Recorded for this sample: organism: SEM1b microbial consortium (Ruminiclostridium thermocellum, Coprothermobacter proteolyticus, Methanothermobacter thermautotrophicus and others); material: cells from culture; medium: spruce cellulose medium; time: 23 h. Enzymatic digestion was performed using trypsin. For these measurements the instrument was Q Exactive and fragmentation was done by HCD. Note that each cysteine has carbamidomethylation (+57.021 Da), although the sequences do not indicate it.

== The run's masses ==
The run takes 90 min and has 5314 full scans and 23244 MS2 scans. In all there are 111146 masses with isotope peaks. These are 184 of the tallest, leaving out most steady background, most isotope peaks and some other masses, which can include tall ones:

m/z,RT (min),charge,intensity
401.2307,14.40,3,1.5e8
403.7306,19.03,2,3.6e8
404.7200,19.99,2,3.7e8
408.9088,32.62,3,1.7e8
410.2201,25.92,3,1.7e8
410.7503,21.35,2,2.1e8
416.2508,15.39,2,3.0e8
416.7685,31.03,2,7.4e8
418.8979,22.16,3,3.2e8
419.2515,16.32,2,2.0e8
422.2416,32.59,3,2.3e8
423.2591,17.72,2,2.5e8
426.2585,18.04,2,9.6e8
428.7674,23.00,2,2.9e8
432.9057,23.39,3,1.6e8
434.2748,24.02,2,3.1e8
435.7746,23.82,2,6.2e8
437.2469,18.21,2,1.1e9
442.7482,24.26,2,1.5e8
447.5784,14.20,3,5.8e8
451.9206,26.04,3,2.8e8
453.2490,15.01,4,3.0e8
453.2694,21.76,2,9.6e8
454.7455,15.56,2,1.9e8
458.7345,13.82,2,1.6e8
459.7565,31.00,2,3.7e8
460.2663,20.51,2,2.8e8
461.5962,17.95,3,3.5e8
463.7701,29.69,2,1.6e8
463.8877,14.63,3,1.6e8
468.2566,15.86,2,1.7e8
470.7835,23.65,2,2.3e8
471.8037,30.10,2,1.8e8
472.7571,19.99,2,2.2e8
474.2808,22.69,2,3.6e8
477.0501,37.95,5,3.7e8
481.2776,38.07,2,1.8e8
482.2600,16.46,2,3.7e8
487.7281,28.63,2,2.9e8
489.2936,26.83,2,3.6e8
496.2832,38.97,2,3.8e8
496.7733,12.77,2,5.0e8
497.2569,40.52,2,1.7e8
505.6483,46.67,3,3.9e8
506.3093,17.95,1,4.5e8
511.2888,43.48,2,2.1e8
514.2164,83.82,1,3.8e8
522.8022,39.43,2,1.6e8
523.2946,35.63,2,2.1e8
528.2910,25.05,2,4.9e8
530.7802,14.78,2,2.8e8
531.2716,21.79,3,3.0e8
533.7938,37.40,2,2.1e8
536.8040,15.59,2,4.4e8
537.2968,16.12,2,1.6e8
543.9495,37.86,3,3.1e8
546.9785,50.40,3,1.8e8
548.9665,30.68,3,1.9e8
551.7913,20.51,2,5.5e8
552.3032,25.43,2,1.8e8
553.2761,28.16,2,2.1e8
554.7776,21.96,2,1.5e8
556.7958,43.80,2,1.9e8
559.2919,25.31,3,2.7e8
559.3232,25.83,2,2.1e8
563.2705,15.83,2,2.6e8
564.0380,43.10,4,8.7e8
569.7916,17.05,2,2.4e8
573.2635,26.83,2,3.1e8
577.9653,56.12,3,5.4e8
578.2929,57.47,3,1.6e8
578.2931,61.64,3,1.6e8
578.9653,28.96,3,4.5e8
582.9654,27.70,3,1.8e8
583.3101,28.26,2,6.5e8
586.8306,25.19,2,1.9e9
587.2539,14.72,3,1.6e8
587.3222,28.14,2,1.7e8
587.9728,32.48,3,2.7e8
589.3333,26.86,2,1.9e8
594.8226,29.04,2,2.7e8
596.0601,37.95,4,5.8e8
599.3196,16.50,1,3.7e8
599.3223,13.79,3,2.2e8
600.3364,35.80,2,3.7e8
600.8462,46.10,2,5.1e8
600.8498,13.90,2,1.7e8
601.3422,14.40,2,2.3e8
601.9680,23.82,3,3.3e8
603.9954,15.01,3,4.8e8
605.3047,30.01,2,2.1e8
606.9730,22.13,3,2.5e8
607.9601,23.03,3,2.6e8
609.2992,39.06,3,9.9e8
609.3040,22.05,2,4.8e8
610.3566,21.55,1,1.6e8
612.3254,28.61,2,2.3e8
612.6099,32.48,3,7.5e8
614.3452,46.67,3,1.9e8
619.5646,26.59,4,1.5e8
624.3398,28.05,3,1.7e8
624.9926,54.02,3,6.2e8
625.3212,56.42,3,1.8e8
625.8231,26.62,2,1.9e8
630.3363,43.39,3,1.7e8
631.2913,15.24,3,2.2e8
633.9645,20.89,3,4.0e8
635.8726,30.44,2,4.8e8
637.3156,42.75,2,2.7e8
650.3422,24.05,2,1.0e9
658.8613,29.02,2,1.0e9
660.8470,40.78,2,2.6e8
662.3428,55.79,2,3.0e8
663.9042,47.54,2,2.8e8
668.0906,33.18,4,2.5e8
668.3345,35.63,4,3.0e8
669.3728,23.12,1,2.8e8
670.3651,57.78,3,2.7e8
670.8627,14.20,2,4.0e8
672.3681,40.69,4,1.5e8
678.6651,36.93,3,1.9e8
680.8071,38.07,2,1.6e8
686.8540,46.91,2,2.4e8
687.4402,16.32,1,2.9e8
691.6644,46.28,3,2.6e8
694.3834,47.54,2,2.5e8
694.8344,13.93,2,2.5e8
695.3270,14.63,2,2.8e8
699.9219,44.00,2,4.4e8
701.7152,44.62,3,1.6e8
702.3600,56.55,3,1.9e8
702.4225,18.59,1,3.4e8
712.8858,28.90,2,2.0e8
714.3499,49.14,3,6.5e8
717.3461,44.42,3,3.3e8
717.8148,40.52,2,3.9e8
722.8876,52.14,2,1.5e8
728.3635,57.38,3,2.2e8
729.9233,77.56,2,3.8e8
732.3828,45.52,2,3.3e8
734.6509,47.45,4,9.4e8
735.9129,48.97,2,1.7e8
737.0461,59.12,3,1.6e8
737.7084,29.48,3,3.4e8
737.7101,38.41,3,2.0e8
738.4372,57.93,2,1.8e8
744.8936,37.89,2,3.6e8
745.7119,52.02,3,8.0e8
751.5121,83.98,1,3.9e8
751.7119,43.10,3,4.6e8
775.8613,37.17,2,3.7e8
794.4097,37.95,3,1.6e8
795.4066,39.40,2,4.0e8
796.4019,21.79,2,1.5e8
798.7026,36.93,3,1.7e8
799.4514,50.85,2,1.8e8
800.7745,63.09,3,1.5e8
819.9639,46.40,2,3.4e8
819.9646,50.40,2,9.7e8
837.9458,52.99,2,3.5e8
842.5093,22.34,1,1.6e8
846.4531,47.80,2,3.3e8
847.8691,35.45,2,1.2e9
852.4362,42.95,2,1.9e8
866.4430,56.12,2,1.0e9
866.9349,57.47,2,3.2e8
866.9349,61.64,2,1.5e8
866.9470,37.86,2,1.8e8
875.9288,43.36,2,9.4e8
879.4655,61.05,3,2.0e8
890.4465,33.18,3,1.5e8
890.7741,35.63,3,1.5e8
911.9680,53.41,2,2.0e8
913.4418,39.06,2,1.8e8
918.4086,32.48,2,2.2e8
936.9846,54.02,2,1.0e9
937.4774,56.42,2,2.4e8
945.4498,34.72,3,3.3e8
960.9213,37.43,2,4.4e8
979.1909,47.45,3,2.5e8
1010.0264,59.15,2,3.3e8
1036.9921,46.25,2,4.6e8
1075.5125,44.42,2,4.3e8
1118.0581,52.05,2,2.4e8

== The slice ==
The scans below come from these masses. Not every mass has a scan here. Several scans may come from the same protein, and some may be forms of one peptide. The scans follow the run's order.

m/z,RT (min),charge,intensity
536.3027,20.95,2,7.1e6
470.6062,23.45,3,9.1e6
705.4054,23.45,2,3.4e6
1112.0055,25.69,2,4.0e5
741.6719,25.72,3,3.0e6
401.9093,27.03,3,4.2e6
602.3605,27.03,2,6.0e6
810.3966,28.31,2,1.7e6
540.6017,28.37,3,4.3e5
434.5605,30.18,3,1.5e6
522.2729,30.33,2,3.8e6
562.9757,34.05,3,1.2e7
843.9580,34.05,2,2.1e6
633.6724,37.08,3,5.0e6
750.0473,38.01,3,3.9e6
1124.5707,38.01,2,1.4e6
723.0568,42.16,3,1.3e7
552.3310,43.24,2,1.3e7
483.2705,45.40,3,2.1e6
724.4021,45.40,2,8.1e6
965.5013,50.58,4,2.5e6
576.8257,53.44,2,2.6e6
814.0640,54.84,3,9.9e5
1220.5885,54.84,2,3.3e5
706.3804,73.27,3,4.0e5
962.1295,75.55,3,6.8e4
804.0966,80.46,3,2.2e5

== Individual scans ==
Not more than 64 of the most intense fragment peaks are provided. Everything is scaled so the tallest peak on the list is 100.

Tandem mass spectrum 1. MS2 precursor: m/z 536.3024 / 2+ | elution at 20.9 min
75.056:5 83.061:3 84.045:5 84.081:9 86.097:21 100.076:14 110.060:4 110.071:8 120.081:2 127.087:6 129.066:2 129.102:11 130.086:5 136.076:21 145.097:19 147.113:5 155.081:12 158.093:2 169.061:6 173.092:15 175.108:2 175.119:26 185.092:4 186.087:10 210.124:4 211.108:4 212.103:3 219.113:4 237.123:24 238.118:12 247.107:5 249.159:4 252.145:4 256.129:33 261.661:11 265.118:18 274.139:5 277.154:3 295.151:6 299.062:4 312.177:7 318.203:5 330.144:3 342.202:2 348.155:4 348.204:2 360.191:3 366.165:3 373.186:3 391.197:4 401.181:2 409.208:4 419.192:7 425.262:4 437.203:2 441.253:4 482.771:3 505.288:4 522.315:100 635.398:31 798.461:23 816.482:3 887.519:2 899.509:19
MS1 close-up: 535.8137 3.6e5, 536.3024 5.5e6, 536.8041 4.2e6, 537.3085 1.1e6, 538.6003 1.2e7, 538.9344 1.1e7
Fragment annotation:
86.097	immonium L/I
110.071	immonium H
136.076	immonium Y
145.097	a2
155.081	b2-H2O
158.093	y1-NH3
173.092	b2
175.119	y1
237.123	int. TY-CO
247.107	int. TY-H2O
249.159	int. YL-CO
256.129	b3-H2O
261.661	y4++
265.118	int. TY
274.139	b3
277.154	int. YL
295.151	y2-NH3
312.177	y2
318.203	y5++
348.155	int. TTY-H2O
348.204	int. PIH
366.165	int. TTY
409.208	a4
419.192	b4-H2O
425.262	y3
437.203	b4
441.253	y7-H2O++
505.288	y4-NH3
522.315	y4
635.398	y5
798.461	y6
899.509	y7
Putative peptide: ATTYLPIHR 99%

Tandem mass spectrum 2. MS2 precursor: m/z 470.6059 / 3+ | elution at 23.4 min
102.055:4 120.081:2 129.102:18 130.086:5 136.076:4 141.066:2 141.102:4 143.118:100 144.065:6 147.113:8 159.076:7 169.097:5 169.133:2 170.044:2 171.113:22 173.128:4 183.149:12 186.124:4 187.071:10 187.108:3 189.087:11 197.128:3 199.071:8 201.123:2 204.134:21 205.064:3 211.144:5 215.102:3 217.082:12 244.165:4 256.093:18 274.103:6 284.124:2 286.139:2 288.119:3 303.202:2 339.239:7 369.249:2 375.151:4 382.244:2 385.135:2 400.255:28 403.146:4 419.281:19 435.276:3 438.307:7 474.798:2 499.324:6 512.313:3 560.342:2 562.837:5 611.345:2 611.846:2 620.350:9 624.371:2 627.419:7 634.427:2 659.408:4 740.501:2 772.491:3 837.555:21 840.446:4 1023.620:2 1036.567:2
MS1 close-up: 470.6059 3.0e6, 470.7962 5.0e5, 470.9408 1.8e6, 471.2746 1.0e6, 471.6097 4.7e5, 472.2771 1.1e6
Fragment annotation:
102.055	immonium E
129.102	y1-H2O
130.086	y1-NH3
141.066	int. TG-H2O
143.118	a2
147.113	y1
159.076	int. TG
169.133	int. VP-CO
171.113	b2
183.149	int. PI-CO
186.124	y2-H2O
187.071	int. GE
187.108	y2-NH3
189.087	int. DT-CO
197.128	int. VP
199.071	int. DT-H2O
204.134	y2
211.144	int. PI
215.102	int. VD
217.082	int. DT
256.093	int. DTG-H2O
274.103	int. DTG
284.124	int. GEP
286.139	b3
288.119	int. TGE
303.202	y3
339.239	int. PIK
382.244	y4-H2O
400.255	y4
403.146	int. DTGE
419.281	y8++
438.307	int. PIKV
474.798	y9-H2O++
499.324	y5
512.313	y10++
562.837	y11++
611.345	y12-H2O++
611.846	y12-H2O++ isotope
620.350	y12++
627.419	y6
634.427	int. PIKVPV
740.501	y7
837.555	y8
1023.620	y10
Putative peptide: AVDTGEPIKVPVGK 99%

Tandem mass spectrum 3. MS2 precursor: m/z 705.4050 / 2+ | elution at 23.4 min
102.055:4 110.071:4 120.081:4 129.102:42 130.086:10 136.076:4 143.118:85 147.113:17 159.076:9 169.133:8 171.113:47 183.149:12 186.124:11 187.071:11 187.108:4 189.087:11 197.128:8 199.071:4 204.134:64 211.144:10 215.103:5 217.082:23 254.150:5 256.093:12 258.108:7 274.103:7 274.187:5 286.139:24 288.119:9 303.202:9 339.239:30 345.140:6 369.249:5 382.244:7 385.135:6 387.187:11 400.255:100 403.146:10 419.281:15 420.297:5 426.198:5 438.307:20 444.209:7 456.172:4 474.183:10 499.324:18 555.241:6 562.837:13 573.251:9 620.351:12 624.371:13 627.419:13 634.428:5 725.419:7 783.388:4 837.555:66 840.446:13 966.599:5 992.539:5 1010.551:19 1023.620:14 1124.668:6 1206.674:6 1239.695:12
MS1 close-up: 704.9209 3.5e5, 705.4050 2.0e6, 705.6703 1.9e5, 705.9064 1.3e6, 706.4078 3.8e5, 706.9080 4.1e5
Same neutral mass as scan 2, at another charge and at about the same time. Recurring here: scan 2's y4, y5, y6, y8, y8++, y10, y11++ and y12++.
Fragment annotation:
102.055	immonium E
129.102	y1-H2O
130.086	y1-NH3
143.118	a2
147.113	y1
159.076	int. TG
169.133	int. VP-CO
171.113	b2
183.149	int. PI-CO
186.124	y2-H2O
187.071	int. GE
187.108	y2-NH3
189.087	int. DT-CO
197.128	int. VP
199.071	int. DT-H2O
204.134	y2
211.144	int. PI
215.103	int. VD
217.082	int. DT
254.150	int. PVG
256.093	int. DTG-H2O
274.103	int. DTG
286.139	b3
288.119	int. TGE
303.202	y3
339.239	int. PIK
382.244	y4-H2O
387.187	b4
400.255	y4
403.146	int. DTGE
419.281	y8++
426.198	b5-H2O
438.307	int. PIKV
444.209	b5
499.324	y5
555.241	b6-H2O
562.837	y11++
573.251	b6
620.351	y12++
627.419	y6
634.428	int. PIKVPV
783.388	b8
837.555	y8
966.599	y9
992.539	b10-H2O
1010.551	b10
1023.620	y10
1124.668	y11
1206.674	b12
1239.695	y12
Putative peptide: AVDTGEPIKVPVGK 99%

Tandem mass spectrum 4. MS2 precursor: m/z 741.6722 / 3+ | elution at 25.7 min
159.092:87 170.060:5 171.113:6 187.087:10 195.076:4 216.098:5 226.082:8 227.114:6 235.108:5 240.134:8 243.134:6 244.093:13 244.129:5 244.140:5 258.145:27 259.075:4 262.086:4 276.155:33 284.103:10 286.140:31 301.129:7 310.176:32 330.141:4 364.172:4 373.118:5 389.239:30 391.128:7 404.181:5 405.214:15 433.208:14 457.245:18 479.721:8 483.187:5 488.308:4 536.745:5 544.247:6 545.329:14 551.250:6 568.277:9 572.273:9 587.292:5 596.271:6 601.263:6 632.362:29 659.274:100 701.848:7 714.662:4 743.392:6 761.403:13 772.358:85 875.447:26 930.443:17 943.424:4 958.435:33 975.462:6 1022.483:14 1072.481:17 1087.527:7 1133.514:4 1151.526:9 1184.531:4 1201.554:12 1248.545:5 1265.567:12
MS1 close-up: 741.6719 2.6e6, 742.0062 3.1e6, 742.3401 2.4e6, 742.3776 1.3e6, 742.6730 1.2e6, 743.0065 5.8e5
Fragment annotation:
159.092	immonium W
216.098	int. NE-CO
226.082	int. NE-H2O
227.114	b2-NH3
243.134	int. IE
244.093	int. NE
244.129	int. SGV
244.140	b2
258.145	y2-H2O
262.086	int. M(+15.99)N
276.155	y2
301.129	int. WN
330.141	b6++
373.118	int. NEM(+15.99)-H2O
389.239	y3
391.128	int. NEM(+15.99)
479.721	b8++
488.308	y4
536.745	b9++
544.247	b5
545.329	y5
601.263	b10++
632.362	y6
659.274	b6
743.392	y7-H2O
761.403	y7
772.358	b7
875.447	y8
930.443	a8
958.435	b8
1022.483	y9
1072.481	b9
1087.527	y10-CH4SO
1133.514	y10-H2O
1151.526	y10
1248.545	y11-NH3
1265.567	y11
Putative peptide: SREGNDLWNEM(+15.99)NESGVIEK 99%

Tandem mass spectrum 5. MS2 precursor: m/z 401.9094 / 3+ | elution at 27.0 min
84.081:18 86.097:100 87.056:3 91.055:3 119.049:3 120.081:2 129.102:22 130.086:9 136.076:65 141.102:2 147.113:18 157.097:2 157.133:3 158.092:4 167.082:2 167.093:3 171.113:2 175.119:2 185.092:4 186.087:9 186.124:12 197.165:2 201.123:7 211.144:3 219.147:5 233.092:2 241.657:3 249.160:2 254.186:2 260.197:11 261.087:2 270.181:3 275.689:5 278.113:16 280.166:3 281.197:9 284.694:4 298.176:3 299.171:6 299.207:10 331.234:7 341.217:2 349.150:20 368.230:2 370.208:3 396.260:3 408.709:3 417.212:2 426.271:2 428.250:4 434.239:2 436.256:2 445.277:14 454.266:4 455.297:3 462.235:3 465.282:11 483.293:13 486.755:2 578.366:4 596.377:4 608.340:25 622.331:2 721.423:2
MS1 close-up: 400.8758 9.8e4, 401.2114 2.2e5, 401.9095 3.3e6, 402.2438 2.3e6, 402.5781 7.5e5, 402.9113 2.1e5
Fragment annotation:
84.081	immonium K-NH3
86.097	immonium L/I
87.056	immonium N
129.102	y1-H2O
130.086	y1-NH3
136.076	immonium Y
141.102	b3-H2O++
147.113	y1
157.097	int. PS-CO
158.092	int. NA-CO
167.082	int. PS-H2O
185.092	int. PS
186.087	int. NA
186.124	b2
201.123	int. SI
211.144	int. LP
260.197	y2
278.113	int. YN
280.166	int. LPS-H2O
281.197	b3-H2O
298.176	int. LPS
299.171	int. NAI
299.207	b3
331.234	y3
349.150	int. YNA
396.260	b4
426.271	int. KLPS
428.250	y4-NH3
445.277	y4
455.297	a5
462.235	int. IYNA
465.282	b5-H2O
483.293	b5
578.366	b6-H2O
596.377	b6
608.340	y5
721.423	y6
Putative peptide: GKLPSIYNAIK 99%

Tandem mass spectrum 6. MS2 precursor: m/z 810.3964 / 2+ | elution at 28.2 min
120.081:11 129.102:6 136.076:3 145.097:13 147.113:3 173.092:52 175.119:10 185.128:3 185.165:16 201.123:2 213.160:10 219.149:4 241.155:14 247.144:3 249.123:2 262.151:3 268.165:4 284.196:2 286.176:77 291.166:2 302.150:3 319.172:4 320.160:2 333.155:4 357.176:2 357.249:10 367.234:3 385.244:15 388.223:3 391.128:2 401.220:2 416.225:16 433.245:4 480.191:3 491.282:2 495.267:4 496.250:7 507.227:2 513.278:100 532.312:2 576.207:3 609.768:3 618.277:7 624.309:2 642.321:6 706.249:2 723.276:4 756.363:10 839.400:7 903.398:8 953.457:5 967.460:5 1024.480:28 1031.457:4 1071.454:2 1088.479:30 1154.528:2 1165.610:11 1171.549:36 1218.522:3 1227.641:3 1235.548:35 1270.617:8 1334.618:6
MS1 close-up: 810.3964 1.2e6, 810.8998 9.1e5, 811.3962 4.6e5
Fragment annotation:
120.081	immonium F
145.097	a2
173.092	b2
175.119	y1
185.128	int. AL
185.165	int. LV-CO
213.160	int. LV
219.149	int. VF-CO
247.144	int. VF
262.151	y2
268.165	b3-H2O
284.196	int. ALV
286.176	b3
302.150	y3-NH3
319.172	y3
333.155	int. FGQ
357.249	a4
367.234	b4-H2O
385.244	b4
391.128	int. M(+15.99)NE
416.225	y4
480.191	int. FGQM(+15.99)
495.267	y5-H2O
496.250	y5-NH3
507.227	y9-H2O++
513.278	y5
532.312	b5
609.768	y11-NH3++
618.277	y11++
624.309	y6-H2O
642.321	y6
756.363	y7
839.400	y8-CH4SO
903.398	y8
967.460	y9-CH4SO
1024.480	y10-CH4SO
1031.457	y9
1071.454	y10-NH3
1088.479	y10
1171.549	y11-CH4SO
1218.522	y11-NH3
1235.548	y11
1270.617	y12-CH4SO
1334.618	y12
Putative peptide: TALVFGQM(+15.99)NEPPGSR 99%

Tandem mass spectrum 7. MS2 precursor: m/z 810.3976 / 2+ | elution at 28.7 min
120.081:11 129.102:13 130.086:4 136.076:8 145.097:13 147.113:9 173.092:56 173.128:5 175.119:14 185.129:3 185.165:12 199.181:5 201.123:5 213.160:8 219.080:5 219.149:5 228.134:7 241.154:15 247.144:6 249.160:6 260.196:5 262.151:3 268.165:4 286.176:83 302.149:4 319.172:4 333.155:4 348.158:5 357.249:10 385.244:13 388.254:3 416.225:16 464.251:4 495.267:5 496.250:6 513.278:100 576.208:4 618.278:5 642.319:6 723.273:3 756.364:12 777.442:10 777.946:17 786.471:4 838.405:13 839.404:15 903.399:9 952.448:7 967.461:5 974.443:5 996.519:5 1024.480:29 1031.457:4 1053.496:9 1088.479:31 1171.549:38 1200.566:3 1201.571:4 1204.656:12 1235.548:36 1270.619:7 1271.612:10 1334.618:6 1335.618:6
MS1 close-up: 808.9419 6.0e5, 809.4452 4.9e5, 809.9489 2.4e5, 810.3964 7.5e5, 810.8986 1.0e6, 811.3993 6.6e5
The same precursor as scan 6 and at about the same time. Recurring here: scan 6's y6, y7, y8, y9, y10, y11, y11++ and y12.
Fragment annotation:
120.081	immonium F
145.097	a2
173.092	b2
175.119	y1
185.129	int. AL
185.165	int. LV-CO
213.160	int. LV
219.149	int. VF-CO
247.144	int. VF
262.151	y2
268.165	b3-H2O
286.176	b3
302.149	y3-NH3
319.172	y3
333.155	int. FGQ
357.249	a4
385.244	b4
416.225	y4
495.267	y5-H2O
496.250	y5-NH3
513.278	y5
618.278	y11++
642.319	y6
756.364	y7
839.404	y8-CH4SO
903.399	y8
967.461	y9-CH4SO
1024.480	y10-CH4SO
1031.457	y9
1088.479	y10
1171.549	y11-CH4SO
1235.548	y11
1270.619	y12-CH4SO
1334.618	y12
1335.618	y12 isotope
Putative peptide: TALVFGQM(+15.99)NEPPGSR 99%
Probably mixed in: SLM(+15.99)AFTNPTTNSYR, 2+, precursor 809.88. Ions: b2 201.123, b3 348.158, y7 838.405, y8 952.448, y9 1053.496, y10 1200.566

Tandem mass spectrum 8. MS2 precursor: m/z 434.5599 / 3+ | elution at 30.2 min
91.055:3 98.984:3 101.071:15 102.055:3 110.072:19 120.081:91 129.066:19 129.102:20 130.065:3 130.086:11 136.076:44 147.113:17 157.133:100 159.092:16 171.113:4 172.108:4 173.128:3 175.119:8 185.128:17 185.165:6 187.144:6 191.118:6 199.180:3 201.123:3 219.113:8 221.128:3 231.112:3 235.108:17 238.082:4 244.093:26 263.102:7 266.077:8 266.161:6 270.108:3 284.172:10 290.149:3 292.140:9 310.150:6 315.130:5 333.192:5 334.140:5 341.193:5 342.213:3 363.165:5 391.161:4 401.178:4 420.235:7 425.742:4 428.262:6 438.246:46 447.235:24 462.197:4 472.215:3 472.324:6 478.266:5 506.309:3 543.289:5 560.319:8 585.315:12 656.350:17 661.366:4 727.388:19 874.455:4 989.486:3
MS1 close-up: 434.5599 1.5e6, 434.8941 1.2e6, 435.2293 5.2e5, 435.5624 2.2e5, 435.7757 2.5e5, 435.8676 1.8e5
Fragment annotation:
101.071	int. GA-CO
110.072	immonium H
120.081	immonium F
129.066	int. GA
129.102	y1-H2O
130.086	y1-NH3
147.113	y1
157.133	a2
171.113	int. IG
185.128	b2
191.118	int. FA-CO
219.113	int. FA
235.108	int. DF-CO
244.093	int. GAD
263.102	int. DF
266.161	y2-H2O
284.172	y2
290.149	int. FAA
292.140	int. PGH
334.140	int. ADF
341.193	y3
391.161	int. GADF
420.235	y4-H2O
438.246	y4
585.315	y5
656.350	y6
727.388	y7
874.455	y8
989.486	y9
Putative peptide: AIGADFAAFPGHK 99%

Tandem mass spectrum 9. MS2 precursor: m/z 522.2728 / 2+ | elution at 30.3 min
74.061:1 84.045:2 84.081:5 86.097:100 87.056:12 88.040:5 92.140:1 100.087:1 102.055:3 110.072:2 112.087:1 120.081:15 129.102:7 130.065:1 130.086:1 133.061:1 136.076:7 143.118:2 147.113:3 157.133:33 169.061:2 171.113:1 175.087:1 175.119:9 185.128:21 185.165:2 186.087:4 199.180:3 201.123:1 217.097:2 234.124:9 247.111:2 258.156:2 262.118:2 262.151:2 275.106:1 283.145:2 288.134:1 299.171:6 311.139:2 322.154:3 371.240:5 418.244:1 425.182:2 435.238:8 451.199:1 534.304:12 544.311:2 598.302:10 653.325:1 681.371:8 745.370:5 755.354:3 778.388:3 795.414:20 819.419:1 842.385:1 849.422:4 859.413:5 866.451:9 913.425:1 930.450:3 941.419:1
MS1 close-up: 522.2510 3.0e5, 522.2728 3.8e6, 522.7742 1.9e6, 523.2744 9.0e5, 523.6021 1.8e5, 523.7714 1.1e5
Fragment annotation:
86.097	immonium L/I
87.056	immonium N
112.087	immonium R-NH3
120.081	immonium F
136.076	immonium Y
157.133	a2
175.119	y1
185.128	b2
186.087	int. AN
234.124	int. NF-CO
258.156	y2-CH4SO
262.118	int. NF
283.145	int. FY-CO
299.171	b3
311.139	int. FY
322.154	y2
371.240	y3-CH4SO
425.182	int. NFY
435.238	y3
534.304	y4-CH4SO
598.302	y4
681.371	y5-CH4SO
745.370	y5
795.414	y6-CH4SO
842.385	y6-NH3
859.413	y6
866.451	y7-CH4SO
913.425	y7-NH3
930.450	y7
Putative peptide: LANFYLM(+15.99)R 99%

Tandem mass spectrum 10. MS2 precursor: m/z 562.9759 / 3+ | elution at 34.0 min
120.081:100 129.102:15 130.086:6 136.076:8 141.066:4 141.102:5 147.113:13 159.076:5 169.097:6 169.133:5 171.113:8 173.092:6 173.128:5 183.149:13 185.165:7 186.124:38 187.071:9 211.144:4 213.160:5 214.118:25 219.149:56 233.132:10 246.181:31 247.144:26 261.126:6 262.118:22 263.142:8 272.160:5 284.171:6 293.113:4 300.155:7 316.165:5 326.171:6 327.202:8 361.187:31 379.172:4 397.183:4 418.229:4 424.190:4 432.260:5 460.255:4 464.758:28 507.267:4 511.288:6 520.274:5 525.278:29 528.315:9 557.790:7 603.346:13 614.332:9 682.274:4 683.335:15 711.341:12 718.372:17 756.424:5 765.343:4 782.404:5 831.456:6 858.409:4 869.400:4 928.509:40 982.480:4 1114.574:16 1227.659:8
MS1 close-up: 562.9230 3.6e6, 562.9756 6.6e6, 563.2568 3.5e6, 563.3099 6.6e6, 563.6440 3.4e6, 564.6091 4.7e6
Fragment annotation:
120.081	immonium F
129.102	y1-H2O
130.086	y1-NH3
147.113	y1
159.076	int. GE-CO
171.113	int. LG
183.149	int. PI-CO
185.165	int. VL-CO
186.124	int. GK
187.071	int. GE
211.144	int. PI
213.160	int. VL
214.118	int. NV
219.149	a2
246.181	y2
247.144	b2
262.118	int. FN
300.155	int. LGE
326.171	int. PID
327.202	int. NVL
361.187	b3
418.229	y4
432.260	a4
460.255	b4
464.758	y9++
511.288	int. PIDGK
520.274	y10-H2O++
528.315	y5-H2O
557.790	y11++
603.346	y6
614.332	y12++
718.372	y7
831.456	y8
928.509	y9
1114.574	y11
1227.659	y12
Putative peptide: VFNVLGEPIDGKGDVK 99%
Probably mixed in: M(+15.99)LYEEFFGEPGSHK, 3+, precursor 562.92. Ions: b2 261.126, y2 284.171, b3 424.190, y5 525.278, b5 682.274, y7 711.341, y8 858.409

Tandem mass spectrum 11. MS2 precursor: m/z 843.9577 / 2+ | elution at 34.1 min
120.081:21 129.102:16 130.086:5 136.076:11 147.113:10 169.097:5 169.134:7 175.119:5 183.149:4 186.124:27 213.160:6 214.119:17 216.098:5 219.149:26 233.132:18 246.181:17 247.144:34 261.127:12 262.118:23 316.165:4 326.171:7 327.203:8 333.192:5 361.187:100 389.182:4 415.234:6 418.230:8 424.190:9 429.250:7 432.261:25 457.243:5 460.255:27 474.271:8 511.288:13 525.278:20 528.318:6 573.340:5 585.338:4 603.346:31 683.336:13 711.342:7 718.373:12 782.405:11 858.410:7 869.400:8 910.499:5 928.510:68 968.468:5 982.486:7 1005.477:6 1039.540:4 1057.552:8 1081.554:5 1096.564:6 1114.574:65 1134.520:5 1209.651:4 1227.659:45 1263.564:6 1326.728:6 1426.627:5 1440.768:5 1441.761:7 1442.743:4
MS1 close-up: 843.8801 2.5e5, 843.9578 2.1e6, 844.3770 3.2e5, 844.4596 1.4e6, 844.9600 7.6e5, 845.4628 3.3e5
Same neutral mass as scan 10, in a different charge state and at about the same time. Shared peaks include that scan's y1, y2, y4, y6, y7, y9, y11 and y12.
Fragment annotation:
120.081	immonium F
129.102	y1-H2O
130.086	y1-NH3
147.113	y1
186.124	int. GK
213.160	int. VL
214.119	int. NV
219.149	a2
246.181	y2
247.144	b2
262.118	int. FN
326.171	int. PID
327.203	int. NVL
333.192	a3
361.187	b3
418.230	y4
432.261	a4
460.255	b4
474.271	int. FNVL
511.288	int. PIDGK
528.318	y5-H2O
573.340	b5
585.338	y6-H2O
603.346	y6
718.373	y7
910.499	y9-H2O
928.510	y9
1039.540	y10-H2O
1057.552	y10
1096.564	y11-H2O
1114.574	y11
1209.651	y12-H2O
1227.659	y12
1440.768	y14
1441.761	y14 isotope
Putative peptide: VFNVLGEPIDGKGDVK 99%

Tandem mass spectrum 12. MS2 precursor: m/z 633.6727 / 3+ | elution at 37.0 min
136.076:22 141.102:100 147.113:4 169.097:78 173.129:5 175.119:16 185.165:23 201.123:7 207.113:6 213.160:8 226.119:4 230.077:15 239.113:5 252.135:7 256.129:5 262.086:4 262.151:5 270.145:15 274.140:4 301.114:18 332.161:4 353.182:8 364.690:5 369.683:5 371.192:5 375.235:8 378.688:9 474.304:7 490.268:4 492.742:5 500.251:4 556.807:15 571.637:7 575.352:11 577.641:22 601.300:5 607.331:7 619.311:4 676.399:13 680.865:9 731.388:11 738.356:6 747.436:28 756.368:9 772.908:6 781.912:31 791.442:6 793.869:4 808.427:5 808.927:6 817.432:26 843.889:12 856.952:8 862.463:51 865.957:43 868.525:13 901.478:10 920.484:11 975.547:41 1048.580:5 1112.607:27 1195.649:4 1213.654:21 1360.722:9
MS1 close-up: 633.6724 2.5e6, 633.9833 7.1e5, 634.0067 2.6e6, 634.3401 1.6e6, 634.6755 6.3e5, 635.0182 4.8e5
Fragment annotation:
141.102	a2
169.097	b2
173.129	int. TV-CO
175.119	y1
185.165	int. VL-CO
201.123	int. TV
213.160	int. VL
239.113	int. TH
252.135	int. PAT-H2O
256.129	int. ATT-H2O
262.151	y2
270.145	int. PAT
274.140	int. ATT
371.192	int. PATT
375.235	y3
474.304	y4
556.807	y10++
575.352	y5
577.641	y16+++
607.331	y11++
619.311	int. PATTFT
676.399	y6
680.865	y12++
731.388	y13++
747.436	y7
772.908	y14-H2O++
781.912	y14++
808.427	y15-H2O++
808.927	y15-H2O++ isotope
817.432	y15++
856.952	y16-H2O++
862.463	y8
865.957	y16++
901.478	y17++
975.547	y9
1112.607	y10
1195.649	y11-H2O
1213.654	y11
1360.722	y12
Putative peptide: PAPATTFTHLDATTVLSR 99%

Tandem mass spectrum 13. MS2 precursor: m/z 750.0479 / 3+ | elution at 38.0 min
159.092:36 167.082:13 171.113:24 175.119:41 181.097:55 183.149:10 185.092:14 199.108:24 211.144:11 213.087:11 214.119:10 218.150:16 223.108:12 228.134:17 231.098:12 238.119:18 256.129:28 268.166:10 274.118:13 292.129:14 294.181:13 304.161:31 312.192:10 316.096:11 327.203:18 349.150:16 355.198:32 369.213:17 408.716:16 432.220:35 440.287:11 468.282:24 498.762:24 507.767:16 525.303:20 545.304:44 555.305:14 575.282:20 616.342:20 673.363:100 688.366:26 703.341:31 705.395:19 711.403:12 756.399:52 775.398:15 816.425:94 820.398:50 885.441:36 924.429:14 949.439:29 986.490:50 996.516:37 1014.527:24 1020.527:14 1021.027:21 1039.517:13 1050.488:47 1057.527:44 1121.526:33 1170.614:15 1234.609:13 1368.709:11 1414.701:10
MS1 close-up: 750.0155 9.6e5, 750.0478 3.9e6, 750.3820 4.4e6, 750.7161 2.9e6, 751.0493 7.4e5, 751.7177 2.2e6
Fragment annotation:
167.082	int. PS-H2O
171.113	int. AV
175.119	y1
181.097	int. PT-H2O
183.149	a2
185.092	int. PS
199.108	int. PT
211.144	b2
213.087	int. TE-H2O
228.134	int. AVG
231.098	int. TE
238.119	int. PSA-H2O
256.129	int. PSA
292.129	int. YQ
294.181	int. PTL-H2O
304.161	y2
312.192	int. PTL
349.150	int. GYQ
355.198	int. PSAV
369.213	b4
432.220	y3
440.287	a5
468.282	b5
525.303	b6
545.304	y4
575.282	int. PSAVGY
616.342	y5
673.363	y6
688.366	b7
756.399	y7-CH4SO
816.425	b8
820.398	y7
885.441	y8-CH4SO
949.439	y8
986.490	y9-CH4SO
996.516	b10-H2O
1014.527	b10
1050.488	y9
1057.527	y10-CH4SO
1121.526	y10
1170.614	y11-CH4SO
1234.609	y11
1368.709	y13-CH4SO
1414.701	y13-H2O
Putative peptide: IPSAVGYQPTLATEM(+15.99)GALQER 99%

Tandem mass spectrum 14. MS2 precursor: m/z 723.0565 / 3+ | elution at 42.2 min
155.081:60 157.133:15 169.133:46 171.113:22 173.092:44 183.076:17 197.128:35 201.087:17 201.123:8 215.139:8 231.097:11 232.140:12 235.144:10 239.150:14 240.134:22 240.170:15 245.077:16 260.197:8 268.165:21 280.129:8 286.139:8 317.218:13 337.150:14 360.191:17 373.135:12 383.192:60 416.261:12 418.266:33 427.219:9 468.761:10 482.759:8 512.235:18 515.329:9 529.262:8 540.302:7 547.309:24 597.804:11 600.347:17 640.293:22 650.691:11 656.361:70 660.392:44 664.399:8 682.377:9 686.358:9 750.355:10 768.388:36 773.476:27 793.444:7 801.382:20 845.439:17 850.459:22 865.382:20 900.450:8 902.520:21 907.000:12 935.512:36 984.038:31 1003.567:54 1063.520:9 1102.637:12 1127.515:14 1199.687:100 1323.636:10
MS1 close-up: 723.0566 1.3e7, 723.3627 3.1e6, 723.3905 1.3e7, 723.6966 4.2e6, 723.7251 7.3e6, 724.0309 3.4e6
Fragment annotation:
155.081	int. PG
169.133	int. PV-CO
173.092	a2
183.076	b2-H2O
197.128	int. PV
201.087	b2
201.123	y4-NH3++
231.097	int. TE
245.077	int. DE
260.197	y2
268.165	int. PGL
280.129	b3-H2O
286.139	int. GLD
317.218	y3
337.150	b4-H2O
373.135	int. DEQ
383.192	int. PGLD
418.266	y4
427.219	int. PVTE
512.235	int. PGLDE
540.302	int. PVTEI
547.309	y5
600.347	y11++
640.293	int. PGLDEQ
656.361	y18+++
660.392	y6
664.399	y12++
773.476	y7
850.459	y15++
902.520	y8
907.000	y16++
935.512	y17++
984.038	y18++
1003.567	y9
1102.637	y10
1199.687	y11
Putative peptide: EAPGLDEQKPVTEILETGIK 99%
Probably mixed in: VAVTDPVYPVYVDSNVM(+15.99)AGR, 3+, precursor 723.36. Ions: b2 171.113, y2 232.140, b7 682.377, y7 750.355, b8 845.439, y8 865.382, y10 1127.515, y12 1323.636

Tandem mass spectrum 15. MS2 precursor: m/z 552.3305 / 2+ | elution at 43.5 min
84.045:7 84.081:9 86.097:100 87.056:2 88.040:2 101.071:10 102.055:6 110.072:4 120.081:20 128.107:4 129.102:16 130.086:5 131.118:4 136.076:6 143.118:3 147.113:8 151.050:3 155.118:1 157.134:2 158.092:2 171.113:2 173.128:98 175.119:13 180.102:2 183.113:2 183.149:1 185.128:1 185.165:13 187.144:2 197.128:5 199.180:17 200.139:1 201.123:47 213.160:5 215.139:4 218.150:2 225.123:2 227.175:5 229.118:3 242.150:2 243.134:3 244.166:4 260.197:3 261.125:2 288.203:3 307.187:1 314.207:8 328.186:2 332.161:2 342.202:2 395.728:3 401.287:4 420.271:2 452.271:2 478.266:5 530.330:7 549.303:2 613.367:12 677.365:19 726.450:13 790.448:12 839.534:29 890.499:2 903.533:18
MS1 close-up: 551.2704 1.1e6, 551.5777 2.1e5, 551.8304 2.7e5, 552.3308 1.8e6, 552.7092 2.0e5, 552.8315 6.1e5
Fragment annotation:
84.045	immonium E-H2O
86.097	immonium L/I
102.055	immonium E
158.092	y1-NH3
173.128	a2
175.119	y1
183.113	b2-H2O
185.165	int. VL-CO
199.180	int. LI-CO
201.123	b2
213.160	int. VL
215.139	int. EL-CO
225.123	int. EL-H2O
227.175	int. LI
243.134	int. EL
261.125	int. IM(+15.99)
288.203	y2
314.207	b3
395.728	y6++
401.287	y3
420.271	y7-CH4SO++
452.271	y7++
530.330	y4
613.367	y5-CH4SO
677.365	y5
726.450	y6-CH4SO
790.448	y6
839.534	y7-CH4SO
903.533	y7
Putative peptide: TVLIM(+15.99)ELIR 99%

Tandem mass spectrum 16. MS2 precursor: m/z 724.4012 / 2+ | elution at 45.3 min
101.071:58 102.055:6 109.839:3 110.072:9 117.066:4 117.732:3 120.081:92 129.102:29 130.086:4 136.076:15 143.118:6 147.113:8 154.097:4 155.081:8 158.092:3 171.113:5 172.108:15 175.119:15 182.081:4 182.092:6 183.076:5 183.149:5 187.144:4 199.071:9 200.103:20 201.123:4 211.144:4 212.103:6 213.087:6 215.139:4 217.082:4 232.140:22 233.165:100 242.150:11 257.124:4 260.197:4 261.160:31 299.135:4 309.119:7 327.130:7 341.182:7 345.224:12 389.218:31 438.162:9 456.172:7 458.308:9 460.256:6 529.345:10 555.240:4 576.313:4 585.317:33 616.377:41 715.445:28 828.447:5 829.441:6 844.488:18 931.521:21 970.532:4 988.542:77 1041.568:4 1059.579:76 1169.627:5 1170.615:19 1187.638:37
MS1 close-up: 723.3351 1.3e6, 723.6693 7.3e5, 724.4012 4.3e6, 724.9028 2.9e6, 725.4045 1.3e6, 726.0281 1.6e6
Fragment annotation:
101.071	immonium Q
102.055	immonium E
120.081	immonium F
143.118	int. LG-CO
158.092	y1-NH3
171.113	int. LG
172.108	int. QA-CO
175.119	y1
199.071	int. SE-H2O
200.103	int. QA
217.082	int. SE
232.140	y2
233.165	a2
242.150	int. IQ
257.124	int. QAG
261.160	b2
345.224	y3
389.218	b3
458.308	y4
460.256	b4
529.345	y5
585.317	y12-H2O++
616.377	y6
715.445	y7
844.488	y8
931.521	y9
970.532	y10-H2O
988.542	y10
1041.568	y11-H2O
1059.579	y11
1169.627	y12-H2O
1170.615	y12-NH3
1187.638	y12
Putative peptide: FIQAGSEVSALLGR 99%

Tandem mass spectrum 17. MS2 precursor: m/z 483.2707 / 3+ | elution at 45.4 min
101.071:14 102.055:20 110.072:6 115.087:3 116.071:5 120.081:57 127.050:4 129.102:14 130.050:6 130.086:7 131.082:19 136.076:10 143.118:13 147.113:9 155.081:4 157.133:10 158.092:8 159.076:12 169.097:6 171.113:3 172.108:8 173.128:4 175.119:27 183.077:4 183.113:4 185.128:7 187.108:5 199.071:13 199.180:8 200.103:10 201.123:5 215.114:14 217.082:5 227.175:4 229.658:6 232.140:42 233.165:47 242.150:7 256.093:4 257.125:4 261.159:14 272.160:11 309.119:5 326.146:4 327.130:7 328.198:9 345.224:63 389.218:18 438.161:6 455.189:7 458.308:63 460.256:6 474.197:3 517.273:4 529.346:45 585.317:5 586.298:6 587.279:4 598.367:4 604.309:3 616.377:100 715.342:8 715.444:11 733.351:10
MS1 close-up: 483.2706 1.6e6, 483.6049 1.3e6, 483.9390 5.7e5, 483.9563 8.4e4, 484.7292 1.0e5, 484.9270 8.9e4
Same neutral mass as scan 16, in a different charge state and at about the same time. The peaks in common include scan 16's b4, y1, y2, y3, y4, y5, y6 and y7.
Fragment annotation:
101.071	immonium Q
102.055	immonium E
120.081	immonium F
131.082	int. SA-CO
143.118	int. LG-CO
157.133	int. AL-CO
158.092	y1-NH3
159.076	int. SA
169.097	int. VS-H2O
171.113	int. LG
172.108	int. QA-CO
175.119	y1
185.128	int. AL
187.108	int. VS
199.071	int. SE-H2O
199.180	int. LL-CO
200.103	int. QA
215.114	y2-NH3
217.082	int. SE
227.175	int. LL
229.658	y4++
232.140	y2
233.165	a2
242.150	int. IQ
257.125	int. QAG
261.159	b2
272.160	int. SAL
328.198	y3-NH3
345.224	y3
389.218	b3
458.308	y4
460.256	b4
517.273	b5
529.346	y5
585.317	y12-H2O++
586.298	b6-H2O
587.279	b6-NH3
598.367	y6-H2O
604.309	b6
616.377	y6
715.342	b7-H2O
715.444	y7
733.351	b7
Putative peptide: FIQAGSEVSALLGR 99%

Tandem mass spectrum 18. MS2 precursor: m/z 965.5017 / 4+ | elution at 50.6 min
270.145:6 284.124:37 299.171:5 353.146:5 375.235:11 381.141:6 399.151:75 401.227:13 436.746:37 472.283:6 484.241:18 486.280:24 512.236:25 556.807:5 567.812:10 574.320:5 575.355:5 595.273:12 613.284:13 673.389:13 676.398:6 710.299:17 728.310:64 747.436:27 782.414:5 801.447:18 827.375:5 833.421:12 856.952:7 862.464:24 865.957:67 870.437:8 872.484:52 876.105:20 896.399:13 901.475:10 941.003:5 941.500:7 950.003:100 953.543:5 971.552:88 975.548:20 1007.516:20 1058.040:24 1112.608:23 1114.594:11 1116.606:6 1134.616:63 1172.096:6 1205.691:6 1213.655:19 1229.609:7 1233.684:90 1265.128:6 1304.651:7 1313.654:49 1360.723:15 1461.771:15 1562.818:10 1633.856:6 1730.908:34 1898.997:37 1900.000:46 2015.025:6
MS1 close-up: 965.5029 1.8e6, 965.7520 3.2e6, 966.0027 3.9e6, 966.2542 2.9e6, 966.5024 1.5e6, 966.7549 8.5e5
Relative to scan 12, the neutral mass is about 1959.98 Da heavier. Recurring here: that scan's y8, y9, y10, y10++, y11, y12, y16++ and y17++.
Fragment annotation:
270.145	int. PAT
284.124	int. PAD
299.171	int. VQA
375.235	y3
399.151	int. PADD
401.227	b8++
436.746	b9++
486.280	b10++
512.236	int. PADDL
556.807	y10++
567.812	b11++
574.320	b6
575.355	y5
613.284	int. PADDLT
673.389	b7
676.398	y6
747.436	y7
801.447	b8
856.952	y16-H2O++
862.464	y8
865.957	y16++
872.484	b9
876.105	y25+++
901.475	y17++
941.003	y18-H2O++
941.500	y18-H2O++ isotope
950.003	y18++
953.543	b10-H2O
971.552	b10
975.548	y9
1007.516	y19++
1058.040	y20++
1112.608	y10
1116.606	b11-H2O
1134.616	b11
1172.096	y22++
1205.691	a12
1213.655	y11
1229.609	y23++
1233.684	b12
1265.128	y24++
1304.651	y25-H2O++
1313.654	y25++
1360.723	y12
1461.771	y13
1562.818	y14
1633.856	y15
1730.908	y16
1898.997	y18
1900.000	y18 isotope
Putative peptide: KGSITSVQAVYVPADDLTDPAPATTFTHLDATTVLSR 99%

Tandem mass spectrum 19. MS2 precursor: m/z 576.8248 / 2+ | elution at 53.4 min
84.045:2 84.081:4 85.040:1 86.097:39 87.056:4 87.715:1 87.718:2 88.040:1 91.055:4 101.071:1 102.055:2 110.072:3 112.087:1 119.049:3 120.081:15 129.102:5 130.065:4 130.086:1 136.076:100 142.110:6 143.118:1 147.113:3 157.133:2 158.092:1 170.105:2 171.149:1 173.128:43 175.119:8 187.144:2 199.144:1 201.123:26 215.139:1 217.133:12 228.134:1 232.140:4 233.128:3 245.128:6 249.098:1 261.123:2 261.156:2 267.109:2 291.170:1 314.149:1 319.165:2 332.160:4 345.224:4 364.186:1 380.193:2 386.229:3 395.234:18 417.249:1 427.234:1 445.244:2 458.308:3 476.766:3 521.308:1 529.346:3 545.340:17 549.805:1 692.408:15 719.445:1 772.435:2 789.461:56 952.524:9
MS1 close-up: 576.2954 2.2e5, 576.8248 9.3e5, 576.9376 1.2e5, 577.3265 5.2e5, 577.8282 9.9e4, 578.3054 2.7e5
Fragment annotation:
86.097	immonium L/I
112.087	immonium R-NH3
120.081	immonium F
136.076	immonium Y
158.092	y1-NH3
173.128	a2
175.119	y1
201.123	b2
217.133	int. PF-CO
232.140	y2
233.128	int. YP-CO
245.128	int. PF
261.123	int. YP
314.149	int. PFS-H2O
332.160	int. PFS
345.224	y3
364.186	b3
386.229	y7-H2O++
395.234	y7++
445.244	int. PFSL
458.308	y4
476.766	y8++
545.340	y5
692.408	y6
772.435	y7-NH3
789.461	y7
952.524	y8
Putative peptide: SLYPFSLLGR 99%

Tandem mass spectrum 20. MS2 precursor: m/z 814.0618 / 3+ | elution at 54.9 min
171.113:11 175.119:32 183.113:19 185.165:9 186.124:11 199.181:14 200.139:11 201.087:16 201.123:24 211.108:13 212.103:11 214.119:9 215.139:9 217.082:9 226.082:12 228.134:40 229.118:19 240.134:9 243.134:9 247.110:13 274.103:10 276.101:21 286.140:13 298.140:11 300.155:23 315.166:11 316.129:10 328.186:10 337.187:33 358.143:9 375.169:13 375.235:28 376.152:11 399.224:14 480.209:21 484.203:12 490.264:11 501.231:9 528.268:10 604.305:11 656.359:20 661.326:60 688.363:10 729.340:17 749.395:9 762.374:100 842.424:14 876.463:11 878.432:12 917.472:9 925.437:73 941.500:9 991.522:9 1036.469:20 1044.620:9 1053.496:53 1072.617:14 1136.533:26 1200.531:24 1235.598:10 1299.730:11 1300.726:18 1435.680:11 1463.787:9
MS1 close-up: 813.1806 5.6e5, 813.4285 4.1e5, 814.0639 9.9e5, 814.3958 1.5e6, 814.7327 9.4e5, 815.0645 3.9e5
Fragment annotation:
171.113	int. GI
175.119	y1
183.113	int. TV-H2O
200.139	a2
201.087	int. AE
201.123	int. TV
211.108	b2-NH3
217.082	int. SE
228.134	b2
229.118	int. ID
247.110	int. VM(+15.99)
274.103	int. SEG
276.101	int. M(+15.99)Q
286.140	int. GID
298.140	b3-NH3
300.155	int. EGI
315.166	b3
328.186	int. DIV
358.143	int. EVM(+15.99)-H2O
375.169	int. VM(+15.99)Q
375.235	y3
376.152	int. EVM(+15.99)
399.224	int. GIDI
484.203	b5-NH3
490.264	y4
501.231	b5
604.305	y5
661.326	y6
729.340	b7
762.374	y7
842.424	b8
925.437	y8
941.500	b9
1036.469	y9-NH3
1053.496	y9
1136.533	y10-CH4SO
1200.531	y10
1235.598	y11-CH4SO
1435.680	y13-CH4SO
Putative peptide: INSEGIDIVAEVM(+15.99)QYTGNDTVR 99%

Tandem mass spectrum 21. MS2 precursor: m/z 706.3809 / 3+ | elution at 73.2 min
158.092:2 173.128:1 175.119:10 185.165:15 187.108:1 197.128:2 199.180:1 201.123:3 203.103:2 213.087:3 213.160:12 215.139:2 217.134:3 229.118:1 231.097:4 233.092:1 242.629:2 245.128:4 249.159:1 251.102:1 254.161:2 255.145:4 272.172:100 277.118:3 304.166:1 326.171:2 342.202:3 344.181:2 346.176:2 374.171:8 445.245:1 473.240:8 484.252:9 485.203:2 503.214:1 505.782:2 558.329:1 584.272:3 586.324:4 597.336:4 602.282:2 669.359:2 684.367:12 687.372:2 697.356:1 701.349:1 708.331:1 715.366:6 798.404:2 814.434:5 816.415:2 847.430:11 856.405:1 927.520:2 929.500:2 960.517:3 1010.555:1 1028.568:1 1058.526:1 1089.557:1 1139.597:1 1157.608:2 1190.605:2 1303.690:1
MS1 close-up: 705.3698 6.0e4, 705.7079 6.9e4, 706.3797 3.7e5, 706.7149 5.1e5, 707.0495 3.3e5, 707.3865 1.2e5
Fragment annotation:
158.092	y1-NH3
173.128	int. SL-CO
175.119	y1
185.165	a2
197.128	int. IT-H2O
201.123	int. SL
203.103	int. TE-CO
213.087	int. PD
213.160	b2
215.139	int. IT
217.134	int. PF-CO
229.118	int. VE
231.097	int. TE
233.092	int. YS-H2O
242.629	y4++
245.128	int. PF
251.102	int. YS
254.161	y2-H2O
255.145	y2-NH3
272.172	y2
277.118	int. FE
326.171	int. VEP
342.202	b3
344.181	int. ITE
374.171	int. EPF
473.240	int. VEPF
484.252	y4
503.214	int. EPFE
558.329	a5
586.324	b5
597.336	y5
684.367	y6
687.372	a6
697.356	b6-H2O
715.366	b6
814.434	b7
847.430	y7
927.520	b8
960.517	y8
1010.555	b9-H2O
1028.568	b9
1089.557	y9
1139.597	b10-H2O
1157.608	b10
1190.605	y10
1303.690	y11
Putative peptide: LVEPFEVITELYSLPDPR 99%

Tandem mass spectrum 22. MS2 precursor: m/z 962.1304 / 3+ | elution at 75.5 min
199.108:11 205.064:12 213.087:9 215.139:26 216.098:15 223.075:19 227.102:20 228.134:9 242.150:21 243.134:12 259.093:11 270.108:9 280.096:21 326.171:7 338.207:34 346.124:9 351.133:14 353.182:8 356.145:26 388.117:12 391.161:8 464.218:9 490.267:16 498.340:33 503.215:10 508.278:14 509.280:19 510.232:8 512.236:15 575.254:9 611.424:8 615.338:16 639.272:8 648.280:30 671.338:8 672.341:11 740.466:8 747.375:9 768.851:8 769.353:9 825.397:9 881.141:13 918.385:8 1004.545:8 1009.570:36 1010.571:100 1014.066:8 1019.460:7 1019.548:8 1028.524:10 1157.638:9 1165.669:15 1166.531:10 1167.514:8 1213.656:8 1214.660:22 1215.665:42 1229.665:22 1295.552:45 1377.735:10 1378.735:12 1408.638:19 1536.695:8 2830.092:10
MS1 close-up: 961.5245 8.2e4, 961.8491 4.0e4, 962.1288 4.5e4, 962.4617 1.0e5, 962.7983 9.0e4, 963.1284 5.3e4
Fragment annotation:
205.064	y2-H2O
216.098	y3-CH4SO
223.075	y2
242.150	int. IAG
280.096	y3
346.124	int. SEE
351.133	y4
464.218	y5
510.232	b9-H2O++
575.254	y6-H2O
639.272	b11-H2O++
648.280	b11++
768.851	b13++
769.353	b13++ isotope
825.397	b14++
1019.460	b9-H2O
1295.552	b11
1408.638	b12
1536.695	b13
Putative peptide: ASIHYYNTSEEIQLLGETLEEIAGM(+15.99)G 90%

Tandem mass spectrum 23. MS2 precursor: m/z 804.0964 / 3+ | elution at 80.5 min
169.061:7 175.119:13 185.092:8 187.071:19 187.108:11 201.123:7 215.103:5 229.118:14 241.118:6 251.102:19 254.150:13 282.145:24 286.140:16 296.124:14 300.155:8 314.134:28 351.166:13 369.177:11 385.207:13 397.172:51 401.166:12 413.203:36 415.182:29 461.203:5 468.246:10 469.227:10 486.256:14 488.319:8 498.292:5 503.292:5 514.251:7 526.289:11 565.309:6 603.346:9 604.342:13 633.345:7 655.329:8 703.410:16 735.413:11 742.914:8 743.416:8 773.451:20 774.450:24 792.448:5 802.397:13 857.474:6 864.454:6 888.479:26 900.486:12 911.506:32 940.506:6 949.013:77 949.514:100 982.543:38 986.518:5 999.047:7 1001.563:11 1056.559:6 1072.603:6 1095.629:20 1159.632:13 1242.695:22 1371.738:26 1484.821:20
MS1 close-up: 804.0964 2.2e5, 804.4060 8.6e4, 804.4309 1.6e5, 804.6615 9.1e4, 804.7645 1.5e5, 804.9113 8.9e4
Fragment annotation:
169.061	b2-H2O
175.119	y1
185.092	int. PS
187.071	b2
187.108	int. DV-CO
201.123	int. VT
215.103	int. DV
229.118	int. LD
282.145	b3-H2O
286.140	int. GLD
296.124	int. PSE-H2O
300.155	b3
314.134	int. PSE
385.207	int. GLDV
397.172	b4-H2O
413.203	int. VPSE
415.182	b4
486.256	a5
503.292	y4
514.251	b5
526.289	int. PSEVI
604.342	y5
655.329	int. PSEVIE
703.410	y6
742.914	y13++
743.416	y13++ isotope
774.450	y7
792.448	y14++
900.486	y16++
911.506	y8
940.506	y17-NH3++
949.013	y17++
949.514	y17++ isotope
982.543	y9
1095.629	y10
1242.695	y11
1371.738	y12
1484.821	y13
Putative peptide: EGLDVPSEVIEFIAHAVTTNIR 75%

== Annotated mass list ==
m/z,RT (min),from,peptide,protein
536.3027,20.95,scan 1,ATTYLPIHR,atpD
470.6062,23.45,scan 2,AVDTGEPIKVPVGK,atpD
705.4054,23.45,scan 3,AVDTGEPIKVPVGK,atpD
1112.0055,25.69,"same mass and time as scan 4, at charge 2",SREGNDLWNEM(+15.99)NESGVIEK,atpD
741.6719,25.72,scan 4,SREGNDLWNEM(+15.99)NESGVIEK,atpD
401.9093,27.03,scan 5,GKLPSIYNAIK,atpD
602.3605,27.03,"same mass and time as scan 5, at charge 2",GKLPSIYNAIK,atpD
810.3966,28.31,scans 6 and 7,TALVFGQM(+15.99)NEPPGSR,atpD
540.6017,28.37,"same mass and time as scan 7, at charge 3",TALVFGQM(+15.99)NEPPGSR,atpD
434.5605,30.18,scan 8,AIGADFAAFPGHK,csd
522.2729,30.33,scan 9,LANFYLM(+15.99)R,Heme biosynthesis (NirJ-2) family protein (B5Y9F8)
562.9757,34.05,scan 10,VFNVLGEPIDGKGDVK,atpD
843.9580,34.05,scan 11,VFNVLGEPIDGKGDVK,atpD
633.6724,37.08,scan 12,PAPATTFTHLDATTVLSR,atpD
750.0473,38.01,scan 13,IPSAVGYQPTLATEM(+15.99)GALQER,atpD
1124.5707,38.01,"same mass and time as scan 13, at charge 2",IPSAVGYQPTLATEM(+15.99)GALQER,atpD
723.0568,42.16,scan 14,EAPGLDEQKPVTEILETGIK,atpD
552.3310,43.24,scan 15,TVLIM(+15.99)ELIR,atpD
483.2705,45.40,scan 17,FIQAGSEVSALLGR,atpD
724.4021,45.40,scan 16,FIQAGSEVSALLGR,atpD
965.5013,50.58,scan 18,KGSITSVQAVYVPADDLTDPAPATTFTHLDATTVLSR,atpD
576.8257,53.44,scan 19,SLYPFSLLGR,Heme biosynthesis (NirJ-2) family protein (B5Y9F8)
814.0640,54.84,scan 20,INSEGIDIVAEVM(+15.99)QYTGNDTVR,atpD
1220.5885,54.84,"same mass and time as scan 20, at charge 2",INSEGIDIVAEVM(+15.99)QYTGNDTVR,atpD
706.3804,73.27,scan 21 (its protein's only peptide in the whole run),LVEPFEVITELYSLPDPR,atpI (rests on one peptide)
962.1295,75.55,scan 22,ASIHYYNTSEEIQLLGETLEEIAGM(+15.99)G,csd
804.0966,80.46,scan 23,EGLDVPSEVIEFIAHAVTTNIR (uncertain),-

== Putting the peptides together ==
- Scans 1, 2, 3, 4, 5, 6, 7, 10, 11, 12, 13, 14, 15, 16, 17, 18 and 20: 13 peptides of ATP synthase subunit beta (atpD, A3DIM9, Acetivibrio thermocellus). These scans cover residues 24-56, 72-85, 91-135, 160-168, 187-220, 252-286 and 292-328 of its 464 residues.
- Scans 8 and 22: 2 peptides of Probable cysteine desulfurase (csd, O27442, Methanothermobacter thermautotrophicus). These scans cover residues 204-216 and 375-400 of its 400 residues.
- Scans 9 and 19: 2 peptides of Heme biosynthesis (NirJ-2) family protein (COPRO5265_1094, B5Y9F8, Coprothermobacter proteolyticus). These scans cover residues 2-11 and 278-285 of its 423 residues.